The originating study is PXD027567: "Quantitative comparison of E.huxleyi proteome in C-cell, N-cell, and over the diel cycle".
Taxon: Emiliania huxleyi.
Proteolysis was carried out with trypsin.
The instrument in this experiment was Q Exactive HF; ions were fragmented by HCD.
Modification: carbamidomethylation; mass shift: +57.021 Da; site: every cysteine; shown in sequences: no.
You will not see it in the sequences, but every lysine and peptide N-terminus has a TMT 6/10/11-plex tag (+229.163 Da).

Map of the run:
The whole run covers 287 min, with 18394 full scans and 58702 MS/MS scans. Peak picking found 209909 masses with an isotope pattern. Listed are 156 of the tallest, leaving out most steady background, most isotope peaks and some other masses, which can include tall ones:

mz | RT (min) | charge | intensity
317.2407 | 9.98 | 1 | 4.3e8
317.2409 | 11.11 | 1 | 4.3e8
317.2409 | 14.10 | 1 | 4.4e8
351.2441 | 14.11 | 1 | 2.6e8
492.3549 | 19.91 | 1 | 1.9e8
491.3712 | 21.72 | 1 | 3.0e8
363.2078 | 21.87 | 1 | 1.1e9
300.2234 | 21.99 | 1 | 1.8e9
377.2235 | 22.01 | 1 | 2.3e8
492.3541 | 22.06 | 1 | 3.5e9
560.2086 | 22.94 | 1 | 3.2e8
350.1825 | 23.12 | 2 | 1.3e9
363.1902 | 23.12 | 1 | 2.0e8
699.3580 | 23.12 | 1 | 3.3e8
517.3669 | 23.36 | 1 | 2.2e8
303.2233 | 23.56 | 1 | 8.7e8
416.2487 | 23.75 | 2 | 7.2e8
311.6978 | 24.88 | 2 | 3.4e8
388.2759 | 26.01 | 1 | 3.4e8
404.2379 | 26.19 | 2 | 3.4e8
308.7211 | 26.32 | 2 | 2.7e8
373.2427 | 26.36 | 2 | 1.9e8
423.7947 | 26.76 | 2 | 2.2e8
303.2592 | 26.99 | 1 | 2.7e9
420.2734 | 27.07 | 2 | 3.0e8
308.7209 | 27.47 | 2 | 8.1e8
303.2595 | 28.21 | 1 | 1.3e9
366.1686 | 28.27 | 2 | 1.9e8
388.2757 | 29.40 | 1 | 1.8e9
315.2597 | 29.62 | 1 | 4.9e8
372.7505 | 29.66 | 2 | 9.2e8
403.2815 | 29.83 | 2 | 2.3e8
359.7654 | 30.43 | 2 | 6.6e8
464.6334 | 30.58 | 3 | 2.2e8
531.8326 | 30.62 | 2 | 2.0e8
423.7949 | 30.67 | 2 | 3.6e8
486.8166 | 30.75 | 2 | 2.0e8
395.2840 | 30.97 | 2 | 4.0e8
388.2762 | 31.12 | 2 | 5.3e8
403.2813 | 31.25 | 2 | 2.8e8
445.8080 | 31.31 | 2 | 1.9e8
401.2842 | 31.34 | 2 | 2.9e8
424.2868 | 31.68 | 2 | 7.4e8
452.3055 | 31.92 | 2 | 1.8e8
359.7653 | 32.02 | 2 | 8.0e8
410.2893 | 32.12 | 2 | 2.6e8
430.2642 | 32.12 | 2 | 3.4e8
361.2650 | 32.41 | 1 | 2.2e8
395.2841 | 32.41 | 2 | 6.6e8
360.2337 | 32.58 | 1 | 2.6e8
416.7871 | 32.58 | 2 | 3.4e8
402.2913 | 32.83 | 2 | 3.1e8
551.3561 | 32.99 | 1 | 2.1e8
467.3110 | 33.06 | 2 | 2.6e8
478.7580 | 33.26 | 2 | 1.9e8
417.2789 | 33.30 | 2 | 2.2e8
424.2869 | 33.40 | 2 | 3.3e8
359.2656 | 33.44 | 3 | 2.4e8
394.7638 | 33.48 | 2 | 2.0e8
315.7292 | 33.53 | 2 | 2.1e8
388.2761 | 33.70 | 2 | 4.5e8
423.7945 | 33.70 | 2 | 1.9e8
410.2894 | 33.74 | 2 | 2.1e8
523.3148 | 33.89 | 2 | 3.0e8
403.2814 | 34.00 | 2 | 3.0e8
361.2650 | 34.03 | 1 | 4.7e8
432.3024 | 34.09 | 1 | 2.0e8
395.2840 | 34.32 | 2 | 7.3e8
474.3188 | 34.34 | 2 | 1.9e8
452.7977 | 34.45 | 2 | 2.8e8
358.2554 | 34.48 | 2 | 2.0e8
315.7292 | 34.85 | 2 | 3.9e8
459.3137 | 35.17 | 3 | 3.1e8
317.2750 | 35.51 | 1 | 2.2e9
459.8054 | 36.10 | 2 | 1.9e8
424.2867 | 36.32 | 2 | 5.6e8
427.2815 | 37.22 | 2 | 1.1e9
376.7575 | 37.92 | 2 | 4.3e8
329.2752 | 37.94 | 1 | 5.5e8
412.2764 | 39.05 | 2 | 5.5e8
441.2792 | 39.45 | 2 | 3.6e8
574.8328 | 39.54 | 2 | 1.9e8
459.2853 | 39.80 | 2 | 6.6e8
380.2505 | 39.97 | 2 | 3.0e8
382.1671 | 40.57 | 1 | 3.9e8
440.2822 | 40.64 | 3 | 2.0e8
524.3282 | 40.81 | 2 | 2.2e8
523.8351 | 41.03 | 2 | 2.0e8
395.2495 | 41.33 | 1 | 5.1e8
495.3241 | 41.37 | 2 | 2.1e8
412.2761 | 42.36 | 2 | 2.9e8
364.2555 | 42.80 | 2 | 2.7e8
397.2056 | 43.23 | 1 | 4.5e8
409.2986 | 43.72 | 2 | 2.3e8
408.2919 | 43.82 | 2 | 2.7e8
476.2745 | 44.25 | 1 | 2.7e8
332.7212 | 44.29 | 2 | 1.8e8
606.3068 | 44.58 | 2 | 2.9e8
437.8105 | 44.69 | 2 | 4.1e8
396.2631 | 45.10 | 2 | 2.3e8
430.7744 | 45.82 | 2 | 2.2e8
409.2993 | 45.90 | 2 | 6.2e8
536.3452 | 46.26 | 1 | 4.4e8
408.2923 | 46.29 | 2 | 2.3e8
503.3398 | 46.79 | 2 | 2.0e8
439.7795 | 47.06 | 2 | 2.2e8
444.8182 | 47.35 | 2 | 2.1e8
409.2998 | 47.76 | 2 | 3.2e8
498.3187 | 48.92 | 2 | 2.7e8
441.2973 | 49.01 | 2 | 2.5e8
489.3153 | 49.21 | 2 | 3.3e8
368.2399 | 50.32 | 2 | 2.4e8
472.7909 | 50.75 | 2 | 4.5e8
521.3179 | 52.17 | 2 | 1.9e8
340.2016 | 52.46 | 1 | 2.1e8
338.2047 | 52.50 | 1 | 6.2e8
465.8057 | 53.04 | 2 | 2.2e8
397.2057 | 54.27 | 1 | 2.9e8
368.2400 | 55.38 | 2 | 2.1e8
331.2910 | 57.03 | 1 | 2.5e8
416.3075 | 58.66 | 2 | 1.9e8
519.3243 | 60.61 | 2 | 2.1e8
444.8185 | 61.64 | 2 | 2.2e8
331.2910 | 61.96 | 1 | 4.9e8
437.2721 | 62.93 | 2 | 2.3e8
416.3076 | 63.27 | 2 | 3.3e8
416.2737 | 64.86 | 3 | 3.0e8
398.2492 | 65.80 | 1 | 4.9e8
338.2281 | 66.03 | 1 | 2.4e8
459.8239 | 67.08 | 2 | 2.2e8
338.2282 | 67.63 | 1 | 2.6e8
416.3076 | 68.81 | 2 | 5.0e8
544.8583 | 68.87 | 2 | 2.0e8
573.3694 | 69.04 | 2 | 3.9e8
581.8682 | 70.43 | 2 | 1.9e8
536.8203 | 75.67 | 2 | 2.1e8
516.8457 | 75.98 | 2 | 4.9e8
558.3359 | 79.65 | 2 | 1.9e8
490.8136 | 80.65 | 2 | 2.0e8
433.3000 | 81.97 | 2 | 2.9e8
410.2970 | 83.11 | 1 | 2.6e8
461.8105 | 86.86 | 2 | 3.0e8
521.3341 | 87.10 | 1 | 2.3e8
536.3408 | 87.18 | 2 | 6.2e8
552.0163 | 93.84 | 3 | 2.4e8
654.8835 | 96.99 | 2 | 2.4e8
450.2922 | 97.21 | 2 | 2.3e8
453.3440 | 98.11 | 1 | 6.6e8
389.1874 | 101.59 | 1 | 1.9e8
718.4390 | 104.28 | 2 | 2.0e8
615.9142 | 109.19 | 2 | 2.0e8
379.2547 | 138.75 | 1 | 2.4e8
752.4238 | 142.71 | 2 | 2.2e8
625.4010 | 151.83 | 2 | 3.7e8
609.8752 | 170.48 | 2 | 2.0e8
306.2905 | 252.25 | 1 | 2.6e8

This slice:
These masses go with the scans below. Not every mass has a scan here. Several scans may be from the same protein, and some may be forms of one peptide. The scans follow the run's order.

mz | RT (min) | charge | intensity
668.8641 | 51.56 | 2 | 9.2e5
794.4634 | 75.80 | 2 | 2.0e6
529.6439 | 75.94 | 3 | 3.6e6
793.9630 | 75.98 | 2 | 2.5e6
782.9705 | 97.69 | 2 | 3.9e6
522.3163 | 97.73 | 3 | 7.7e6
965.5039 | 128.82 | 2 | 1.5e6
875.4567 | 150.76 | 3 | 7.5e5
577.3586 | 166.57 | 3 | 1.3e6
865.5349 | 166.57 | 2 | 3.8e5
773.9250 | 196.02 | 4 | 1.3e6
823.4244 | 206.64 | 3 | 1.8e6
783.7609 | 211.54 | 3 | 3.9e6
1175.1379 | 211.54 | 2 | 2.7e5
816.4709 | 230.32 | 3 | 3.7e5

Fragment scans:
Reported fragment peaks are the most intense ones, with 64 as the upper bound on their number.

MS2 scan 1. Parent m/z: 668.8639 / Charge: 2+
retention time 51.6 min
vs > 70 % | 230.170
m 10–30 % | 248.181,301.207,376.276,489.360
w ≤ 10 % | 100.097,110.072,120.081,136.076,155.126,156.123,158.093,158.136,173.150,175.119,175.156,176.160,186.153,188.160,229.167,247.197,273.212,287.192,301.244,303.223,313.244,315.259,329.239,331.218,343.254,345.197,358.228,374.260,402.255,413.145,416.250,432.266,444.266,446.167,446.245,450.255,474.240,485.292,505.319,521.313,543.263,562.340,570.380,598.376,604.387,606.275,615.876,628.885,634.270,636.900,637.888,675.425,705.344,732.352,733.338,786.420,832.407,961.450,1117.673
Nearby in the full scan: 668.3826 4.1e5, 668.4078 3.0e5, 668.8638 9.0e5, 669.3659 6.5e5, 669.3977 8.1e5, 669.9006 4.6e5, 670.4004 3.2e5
Fragment matches: {"y1": 376.28, "y2": 505.32, "y3": 604.39, "b1": 345.20, "b2": 474.24, "b3": 634.27, "b4": 733.34, "b5": 832.41, "b6": 961.45, "a2": 446.25, "a3": 606.28, "a4": 705.34, "whole tag": 230.17}
Top hit: DECVVEK, 99%

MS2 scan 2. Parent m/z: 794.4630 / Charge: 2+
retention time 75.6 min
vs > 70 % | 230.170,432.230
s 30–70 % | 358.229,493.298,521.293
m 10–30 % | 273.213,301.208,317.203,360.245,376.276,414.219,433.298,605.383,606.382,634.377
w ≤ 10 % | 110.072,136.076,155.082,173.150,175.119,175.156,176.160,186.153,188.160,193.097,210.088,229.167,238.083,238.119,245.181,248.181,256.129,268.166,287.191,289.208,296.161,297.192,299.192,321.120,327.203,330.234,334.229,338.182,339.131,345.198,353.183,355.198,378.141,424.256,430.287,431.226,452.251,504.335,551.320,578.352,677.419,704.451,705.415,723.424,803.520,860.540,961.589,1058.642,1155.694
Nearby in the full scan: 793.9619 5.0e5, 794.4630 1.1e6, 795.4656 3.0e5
Fragment matches: {"y1": 376.28, "y2": 433.30, "y3": 504.34, "y4": 605.38, "y5": 704.45, "y6": 803.52, "y7": 860.54, "y8": 961.59, "y9": 1058.64, "y10": 1155.69, "y10 2+": 578.35, "b1": 317.20, "b2": 432.23, "b2-H2O": 414.22, "a1": 289.21, "PTG-H2O internal": 238.12, "PTG internal": 256.13, "PPT internal": 296.16, "PPTG internal": 353.18, "PTGV internal": 355.20, "PPTGV internal": 452.25, "PPTGVV internal": 551.32, "whole tag": 230.17, "y4 13C": 606.38}
Top hit: SDPPTGVVTAGK with an M+1 precursor, 99%

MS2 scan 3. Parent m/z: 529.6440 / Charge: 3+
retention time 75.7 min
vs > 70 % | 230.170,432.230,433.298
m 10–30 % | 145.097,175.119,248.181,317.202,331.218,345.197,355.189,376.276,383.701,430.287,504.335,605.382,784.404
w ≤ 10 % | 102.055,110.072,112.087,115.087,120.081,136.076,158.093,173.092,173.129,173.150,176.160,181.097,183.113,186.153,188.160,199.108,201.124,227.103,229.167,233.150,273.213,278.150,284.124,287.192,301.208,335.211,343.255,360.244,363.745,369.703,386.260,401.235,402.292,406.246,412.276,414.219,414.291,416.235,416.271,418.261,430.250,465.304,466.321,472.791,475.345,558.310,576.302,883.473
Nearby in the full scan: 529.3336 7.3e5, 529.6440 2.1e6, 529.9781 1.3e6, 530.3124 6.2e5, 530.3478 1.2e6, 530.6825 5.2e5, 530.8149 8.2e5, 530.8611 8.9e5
Fragment matches: {"y1": 376.28, "y2": 433.30, "y3": 504.34, "y4": 605.38, "b1": 317.20, "b2": 432.23, "b6": 784.40, "b7": 883.47, "y2-NH3": 416.27, "b2-H2O": 414.22, "whole tag": 230.17}
Top hit: SDPPTGVVTAGK, 99%

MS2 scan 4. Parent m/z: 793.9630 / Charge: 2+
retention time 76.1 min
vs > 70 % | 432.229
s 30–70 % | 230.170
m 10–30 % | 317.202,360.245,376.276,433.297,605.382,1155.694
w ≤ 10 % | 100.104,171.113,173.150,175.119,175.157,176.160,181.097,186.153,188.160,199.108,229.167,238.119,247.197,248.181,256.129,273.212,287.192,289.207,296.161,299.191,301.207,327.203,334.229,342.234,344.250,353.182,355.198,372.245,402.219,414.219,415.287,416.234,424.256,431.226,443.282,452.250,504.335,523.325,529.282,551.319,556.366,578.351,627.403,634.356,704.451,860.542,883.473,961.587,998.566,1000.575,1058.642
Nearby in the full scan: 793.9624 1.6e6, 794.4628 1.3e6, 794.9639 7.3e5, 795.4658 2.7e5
Same neutral mass as scan 3, at another charge and at about the same time. The peaks in common include scan 3's b1, b2, b7, y1, y2, y3 and y4.
Fragment matches: {"y1": 376.28, "y2": 433.30, "y3": 504.34, "y4": 605.38, "y5": 704.45, "y7": 860.54, "y8": 961.59, "y9": 1058.64, "y10": 1155.69, "y10 2+": 578.35, "b1": 317.20, "b2": 432.23, "b3": 529.28, "b7": 883.47, "y2-H2O": 415.29, "b2-H2O": 414.22, "a1": 289.21, "PT-CO internal": 171.11, "PT-H2O internal": 181.10, "PT internal": 199.11, "PTG-H2O internal": 238.12, "PTG internal": 256.13, "PPT internal": 296.16, "PPTG internal": 353.18, "PTGV internal": 355.20, "PPTGV internal": 452.25, "PPTGVV internal": 551.32, "whole tag": 230.17}
Top hit: SDPPTGVVTAGK, 99%

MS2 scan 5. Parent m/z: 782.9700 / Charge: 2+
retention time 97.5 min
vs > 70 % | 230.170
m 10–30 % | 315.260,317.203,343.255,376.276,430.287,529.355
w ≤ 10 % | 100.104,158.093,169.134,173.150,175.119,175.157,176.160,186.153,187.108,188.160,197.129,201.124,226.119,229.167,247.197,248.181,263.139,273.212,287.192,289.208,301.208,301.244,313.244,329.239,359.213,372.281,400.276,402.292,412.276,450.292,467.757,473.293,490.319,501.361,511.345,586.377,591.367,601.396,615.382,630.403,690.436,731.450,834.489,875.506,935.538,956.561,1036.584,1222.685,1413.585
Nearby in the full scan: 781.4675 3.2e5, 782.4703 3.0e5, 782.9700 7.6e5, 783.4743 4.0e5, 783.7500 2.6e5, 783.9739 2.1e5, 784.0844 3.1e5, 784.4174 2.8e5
Fragment matches: {"y1": 376.28, "y2": 490.32, "y3": 591.37, "y4": 690.44, "y6": 834.49, "y7": 935.54, "y8": 1036.58, "y10": 1222.69, "b1": 343.26, "b2": 430.29, "b3": 529.36, "b4": 630.40, "b5": 731.45, "b7": 875.51, "y2-NH3": 473.29, "b2-H2O": 412.28, "b3-H2O": 511.35, "b8-H2O": 956.56, "a1": 315.26, "a2": 402.29, "a3": 501.36, "SV internal": 187.11, "VT internal": 201.12, "whole tag": 230.17}
Top hit: LSVTTGSVTNK, 99%

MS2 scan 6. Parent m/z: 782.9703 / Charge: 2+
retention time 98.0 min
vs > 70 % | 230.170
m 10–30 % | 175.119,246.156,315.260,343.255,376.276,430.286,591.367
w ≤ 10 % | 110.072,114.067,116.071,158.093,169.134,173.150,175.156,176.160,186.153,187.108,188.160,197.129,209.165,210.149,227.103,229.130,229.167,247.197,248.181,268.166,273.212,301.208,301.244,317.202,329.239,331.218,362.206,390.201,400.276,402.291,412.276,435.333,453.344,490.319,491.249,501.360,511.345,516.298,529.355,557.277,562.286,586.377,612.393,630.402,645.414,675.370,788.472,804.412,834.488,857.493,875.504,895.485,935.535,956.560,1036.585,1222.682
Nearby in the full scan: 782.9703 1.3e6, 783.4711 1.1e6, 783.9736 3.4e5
The same precursor as scan 5. Shared peaks include that scan's b7, y1, y2, y3, y6, y7, y8 and y10.
Fragment matches: {"y1": 376.28, "y2": 490.32, "y3": 591.37, "y6": 834.49, "y7": 935.54, "y8": 1036.59, "y10": 1222.68, "b1": 343.26, "b2": 430.29, "b3": 529.36, "b4": 630.40, "b6": 788.47, "b7": 875.50, "b2-H2O": 412.28, "b3-H2O": 511.35, "b4-H2O": 612.39, "b7-H2O": 857.49, "b8-H2O": 956.56, "a1": 315.26, "a2": 402.29, "a3": 501.36, "whole tag": 230.17}
Top hit: LSVTTGSVTNK, 99%

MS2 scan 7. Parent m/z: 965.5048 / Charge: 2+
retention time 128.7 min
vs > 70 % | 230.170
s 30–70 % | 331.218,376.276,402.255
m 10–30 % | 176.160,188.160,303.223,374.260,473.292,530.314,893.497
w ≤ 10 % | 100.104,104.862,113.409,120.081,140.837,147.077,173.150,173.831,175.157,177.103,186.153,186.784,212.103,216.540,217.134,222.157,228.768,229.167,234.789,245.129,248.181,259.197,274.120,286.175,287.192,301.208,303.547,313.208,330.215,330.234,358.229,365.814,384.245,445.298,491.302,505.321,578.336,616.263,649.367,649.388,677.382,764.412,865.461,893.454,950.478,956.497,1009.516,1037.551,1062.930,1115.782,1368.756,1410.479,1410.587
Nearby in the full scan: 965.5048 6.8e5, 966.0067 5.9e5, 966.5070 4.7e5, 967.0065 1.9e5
Fragment matches: {"y1": 376.28, "y2": 491.30, "y3": 578.34, "y4": 649.37, "y6": 893.50, "y8": 1037.55, "b1": 331.22, "b2": 402.26, "b3": 473.29, "b4": 530.31, "b5": 677.38, "b6": 764.41, "b7": 893.45, "b8": 950.48, "b2-H2O": 384.25, "a1": 303.22, "a2": 374.26, "a3": 445.30, "a5": 649.39, "a7": 865.46, "p-H2O 2+": 956.50, "PF-CO internal": 217.13, "PF internal": 245.13, "imm(F)": 120.08, "whole tag": 230.17}
Top hit: TAAGFSEGSPFASDK, 99%

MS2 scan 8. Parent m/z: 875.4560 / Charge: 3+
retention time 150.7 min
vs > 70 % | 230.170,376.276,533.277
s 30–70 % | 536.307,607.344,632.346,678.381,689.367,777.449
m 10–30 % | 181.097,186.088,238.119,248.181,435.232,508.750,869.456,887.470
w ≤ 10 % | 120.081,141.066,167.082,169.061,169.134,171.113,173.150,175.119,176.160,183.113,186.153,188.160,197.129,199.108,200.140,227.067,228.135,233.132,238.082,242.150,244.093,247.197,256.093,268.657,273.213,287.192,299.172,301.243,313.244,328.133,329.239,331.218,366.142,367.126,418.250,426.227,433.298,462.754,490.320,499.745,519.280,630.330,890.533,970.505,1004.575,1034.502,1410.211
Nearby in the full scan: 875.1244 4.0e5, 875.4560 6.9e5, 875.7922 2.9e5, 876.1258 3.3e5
Fragment matches: {"y1": 376.28, "y2": 536.31, "y2 2+": 268.66, "y3": 607.34, "y4": 678.38, "y5": 777.45, "y6": 890.53, "y7": 1004.58, "b1": 331.22, "b2": 418.25, "b3": 533.28, "b4": 632.35, "b5": 689.37, "b7": 887.47, "b8": 1034.50, "y2-NH3": 519.28, "b8-CH4SO": 970.51, "VA internal": 171.11, "PT-H2O internal": 181.10, "AN internal": 186.09, "PT internal": 199.11, "NI-CO internal": 200.14, "NI internal": 228.14, "LQ internal": 242.15, "QD internal": 244.09, "ANI internal": 299.17, "whole tag": 230.17}
Top hit: TSDVGPTM[Oxidation]LQDGTANIVAACK with an M+1 precursor, 99%

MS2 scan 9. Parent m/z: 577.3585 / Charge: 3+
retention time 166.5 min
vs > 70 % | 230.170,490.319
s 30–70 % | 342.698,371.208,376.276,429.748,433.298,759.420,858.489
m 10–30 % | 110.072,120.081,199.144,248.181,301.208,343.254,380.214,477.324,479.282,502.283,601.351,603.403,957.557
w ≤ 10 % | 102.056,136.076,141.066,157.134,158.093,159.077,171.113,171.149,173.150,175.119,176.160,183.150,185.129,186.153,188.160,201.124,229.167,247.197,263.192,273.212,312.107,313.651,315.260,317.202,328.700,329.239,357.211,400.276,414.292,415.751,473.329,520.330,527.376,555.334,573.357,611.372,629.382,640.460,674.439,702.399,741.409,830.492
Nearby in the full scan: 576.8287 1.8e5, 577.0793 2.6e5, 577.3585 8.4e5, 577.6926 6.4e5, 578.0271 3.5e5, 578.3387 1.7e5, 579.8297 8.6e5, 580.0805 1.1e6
Fragment matches: {"y1": 376.28, "y2": 433.30, "y3": 490.32, "y4": 603.40, "y5": 674.44, "b1": 301.21, "b4": 502.28, "b5": 601.35, "b6": 702.40, "b7": 759.42, "b8": 858.49, "b9": 957.56, "b7-H2O": 741.41, "a1": 273.21, "a5": 573.36, "a8": 830.49, "TG-H2O internal": 141.07, "AL-CO internal": 157.13, "TG internal": 159.08, "VA internal": 171.11, "VV-CO internal": 171.15, "AL internal": 185.13, "VV internal": 199.14, "VT internal": 201.12, "VTGV internal": 357.21, "whole tag": 230.17}
Top hit: ASGGVTGVVVALGGK, 99%

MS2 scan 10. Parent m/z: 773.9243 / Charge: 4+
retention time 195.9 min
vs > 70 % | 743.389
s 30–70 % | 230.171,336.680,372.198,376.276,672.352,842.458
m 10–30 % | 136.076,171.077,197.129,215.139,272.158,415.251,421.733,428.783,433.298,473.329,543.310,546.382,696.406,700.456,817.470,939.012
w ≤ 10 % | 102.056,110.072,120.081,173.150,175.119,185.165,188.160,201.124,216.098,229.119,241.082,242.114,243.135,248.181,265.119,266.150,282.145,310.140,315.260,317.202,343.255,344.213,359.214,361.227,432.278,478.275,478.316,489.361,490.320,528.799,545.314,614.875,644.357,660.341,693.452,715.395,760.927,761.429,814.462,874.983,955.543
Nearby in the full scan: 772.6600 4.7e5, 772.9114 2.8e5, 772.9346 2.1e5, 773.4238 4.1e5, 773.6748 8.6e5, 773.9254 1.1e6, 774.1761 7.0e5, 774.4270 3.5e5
Fragment matches: {"y1": 376.28, "y2": 489.36, "y3": 546.38, "y5": 700.46, "y6 2+": 428.78, "y7 2+": 478.32, "y9 2+": 614.88, "y10 2+": 696.41, "y11 2+": 760.93, "y12 2+": 817.47, "y12 3+": 545.31, "y13 2+": 874.98, "y15 2+": 939.01, "b1": 344.21, "b2": 415.25, "b3": 543.31, "b4": 672.35, "b5": 743.39, "b6": 842.46, "b7": 955.54, "a4": 644.36, "a5": 715.40, "a6": 814.46, "IT-H2O internal": 197.13, "DL-CO internal": 201.12, "IT internal": 215.14, "SAG internal": 216.10, "DL internal": 229.12, "LE internal": 243.14, "imm(E)": 102.06, "imm(Y)": 136.08, "whole tag": 230.17, "y11 2+ 13C": 761.43}
Top hit: NAQEAVITSAGADLEYCIVRPGGLK with an M+2 precursor, 99%

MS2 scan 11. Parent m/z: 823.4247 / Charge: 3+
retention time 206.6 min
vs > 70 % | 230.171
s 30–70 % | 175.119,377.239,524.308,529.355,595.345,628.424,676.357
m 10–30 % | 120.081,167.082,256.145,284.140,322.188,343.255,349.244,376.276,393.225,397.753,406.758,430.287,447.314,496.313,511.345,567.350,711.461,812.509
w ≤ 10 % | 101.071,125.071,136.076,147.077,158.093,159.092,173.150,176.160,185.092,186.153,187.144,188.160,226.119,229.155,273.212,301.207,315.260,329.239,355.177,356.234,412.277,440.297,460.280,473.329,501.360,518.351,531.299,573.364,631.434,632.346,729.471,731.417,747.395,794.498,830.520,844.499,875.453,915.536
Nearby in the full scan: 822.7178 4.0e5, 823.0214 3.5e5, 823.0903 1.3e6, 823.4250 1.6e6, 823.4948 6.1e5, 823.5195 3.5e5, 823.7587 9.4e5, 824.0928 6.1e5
Fragment matches: {"y1": 175.12, "y2": 322.19, "y3": 393.23, "y5": 676.36, "y6": 747.40, "y7": 875.45, "b1": 343.26, "b2": 430.29, "b3": 529.36, "b4": 628.42, "b5": 729.47, "b6": 830.52, "y1-NH3": 158.09, "b2-H2O": 412.28, "b3-H2O": 511.35, "b5-H2O": 711.46, "b6-H2O": 812.51, "a1": 315.26, "a3": 501.36, "APW internal": 355.18, "imm(Q)": 101.07, "imm(F)": 120.08, "imm(W)": 159.09, "whole tag": 230.17}
Top hit: ISVVTTIGAGDSM[Oxidation]DQAPWAFR with an M+1 precursor, 99%

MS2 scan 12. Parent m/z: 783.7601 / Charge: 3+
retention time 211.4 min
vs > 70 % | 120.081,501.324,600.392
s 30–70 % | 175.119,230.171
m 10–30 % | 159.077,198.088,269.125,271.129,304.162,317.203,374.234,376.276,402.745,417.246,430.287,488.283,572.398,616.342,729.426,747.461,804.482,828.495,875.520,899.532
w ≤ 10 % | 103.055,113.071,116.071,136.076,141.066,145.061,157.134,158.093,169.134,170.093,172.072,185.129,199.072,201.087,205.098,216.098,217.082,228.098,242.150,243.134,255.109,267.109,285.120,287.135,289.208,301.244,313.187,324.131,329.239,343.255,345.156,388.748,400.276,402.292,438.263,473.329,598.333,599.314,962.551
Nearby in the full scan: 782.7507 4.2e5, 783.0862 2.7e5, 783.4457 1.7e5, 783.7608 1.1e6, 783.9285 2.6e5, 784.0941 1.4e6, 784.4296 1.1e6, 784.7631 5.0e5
Fragment matches: {"y1": 175.12, "y2": 304.16, "y3": 417.25, "y4": 488.28, "y5": 616.34, "y6": 729.43, "y7": 828.50, "y8": 899.53, "b1": 317.20, "b2": 430.29, "b3": 501.32, "b4": 600.39, "b5": 747.46, "b6": 804.48, "b7": 875.52, "b8": 962.55, "y1-NH3": 158.09, "y2-NH3": 287.14, "y5-H2O": 598.33, "y5-NH3": 599.31, "a1": 289.21, "a2": 402.29, "a3": 473.33, "a4": 572.40, "AS-H2O internal": 141.07, "SG internal": 145.06, "IA-CO internal": 157.13, "AS internal": 159.08, "IA internal": 185.13, "GAS-H2O internal": 198.09, "SE-H2O internal": 199.07, "EA internal": 201.09, "FG internal": 205.10, "GAS internal": 216.10, "SE internal": 217.08, "LQ internal": 242.15, "LE internal": 243.13, "LQA internal": 313.19, "imm(F)": 120.08, "whole tag": 230.17}
Top hit: SIAVFGASGGTGSEAVLQALER, 99%

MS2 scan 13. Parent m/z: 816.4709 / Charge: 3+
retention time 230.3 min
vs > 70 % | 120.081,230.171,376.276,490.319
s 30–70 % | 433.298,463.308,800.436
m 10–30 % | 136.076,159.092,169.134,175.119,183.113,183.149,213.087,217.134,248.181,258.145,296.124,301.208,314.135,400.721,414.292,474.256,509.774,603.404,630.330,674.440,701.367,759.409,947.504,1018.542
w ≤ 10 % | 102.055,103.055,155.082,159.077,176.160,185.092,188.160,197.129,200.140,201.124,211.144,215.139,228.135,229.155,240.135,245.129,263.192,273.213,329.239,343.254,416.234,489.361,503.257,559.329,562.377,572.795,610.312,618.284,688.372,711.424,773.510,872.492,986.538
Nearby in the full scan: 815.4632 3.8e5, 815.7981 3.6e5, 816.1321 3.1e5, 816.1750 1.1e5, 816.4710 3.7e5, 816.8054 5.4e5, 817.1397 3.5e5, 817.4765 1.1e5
Relative to scan 9, the neutral mass is about 717.34 Da heavier. Shared peaks include that scan's b1, y1, y2, y3, y4 and y5.
Fragment matches: {"y1": 376.28, "y2": 433.30, "y3": 490.32, "y4": 603.40, "y5": 674.44, "y6": 773.51, "b1": 301.21, "b2": 416.23, "b4": 630.33, "b5": 701.37, "b6": 800.44, "b7": 947.50, "b8": 1018.54, "a1": 273.21, "AS internal": 159.08, "VT-H2O internal": 183.11, "VT internal": 201.12, "LGG internal": 228.14, "GVT-H2O internal": 240.14, "GVT internal": 258.15, "imm(F)": 120.08, "whole tag": 230.17}
Top hit: ADVDAVFASGGVTGVVVALGGK, 99%

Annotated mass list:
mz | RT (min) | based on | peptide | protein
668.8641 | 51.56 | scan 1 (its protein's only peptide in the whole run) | DECVVEK | Cytochrome c oxidase copper chaperone (R1EU68) (rests on one peptide)
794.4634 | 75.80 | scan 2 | SDPPTGVVTAGK with an M+1 precursor | NAD(P)-binding domain-containing protein (R1CKT7)
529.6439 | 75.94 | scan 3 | SDPPTGVVTAGK | NAD(P)-binding domain-containing protein (R1CKT7)
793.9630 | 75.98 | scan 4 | SDPPTGVVTAGK | NAD(P)-binding domain-containing protein (R1CKT7)
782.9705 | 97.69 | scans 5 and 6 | LSVTTGSVTNK | NAD(P)-binding domain-containing protein (R1CKT7)
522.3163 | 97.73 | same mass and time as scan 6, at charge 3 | LSVTTGSVTNK | NAD(P)-binding domain-containing protein (R1CKT7)
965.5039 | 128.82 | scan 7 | TAAGFSEGSPFASDK | NAD(P)-binding domain-containing protein (R1CKT7)
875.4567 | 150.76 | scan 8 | TSDVGPTM[Oxidation]LQDGTANIVAACK with an M+1 precursor | NAD(P)-binding domain-containing protein (R1CKT7)
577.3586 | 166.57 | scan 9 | ASGGVTGVVVALGGK | NAD(P)-binding domain-containing protein (R1CKT7)
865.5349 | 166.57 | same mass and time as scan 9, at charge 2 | ASGGVTGVVVALGGK | NAD(P)-binding domain-containing protein (R1CKT7)
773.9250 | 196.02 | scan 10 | NAQEAVITSAGADLEYCIVRPGGLK with an M+2 precursor | NAD(P)-binding domain-containing protein (R1CKT7)
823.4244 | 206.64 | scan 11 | ISVVTTIGAGDSM[Oxidation]DQAPWAFR with an M+1 precursor | NAD(P)-binding domain-containing protein (R1CKT7)
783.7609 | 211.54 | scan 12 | SIAVFGASGGTGSEAVLQALER | NAD(P)-binding domain-containing protein (R1CKT7)
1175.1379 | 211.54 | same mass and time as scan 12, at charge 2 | SIAVFGASGGTGSEAVLQALER | NAD(P)-binding domain-containing protein (R1CKT7)
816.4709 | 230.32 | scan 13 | ADVDAVFASGGVTGVVVALGGK | NAD(P)-binding domain-containing protein (R1CKT7)

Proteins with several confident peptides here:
- Scans 2, 3, 4, 5, 6, 7, 8, 9, 10, 11, 12 and 13: 9 peptides of NAD(P)-binding domain-containing protein (EMIHUDRAFT_444073, R1CKT7). These scans cover residues 36-57, 76-144, 151-171 and 186-222 of its 279 residues.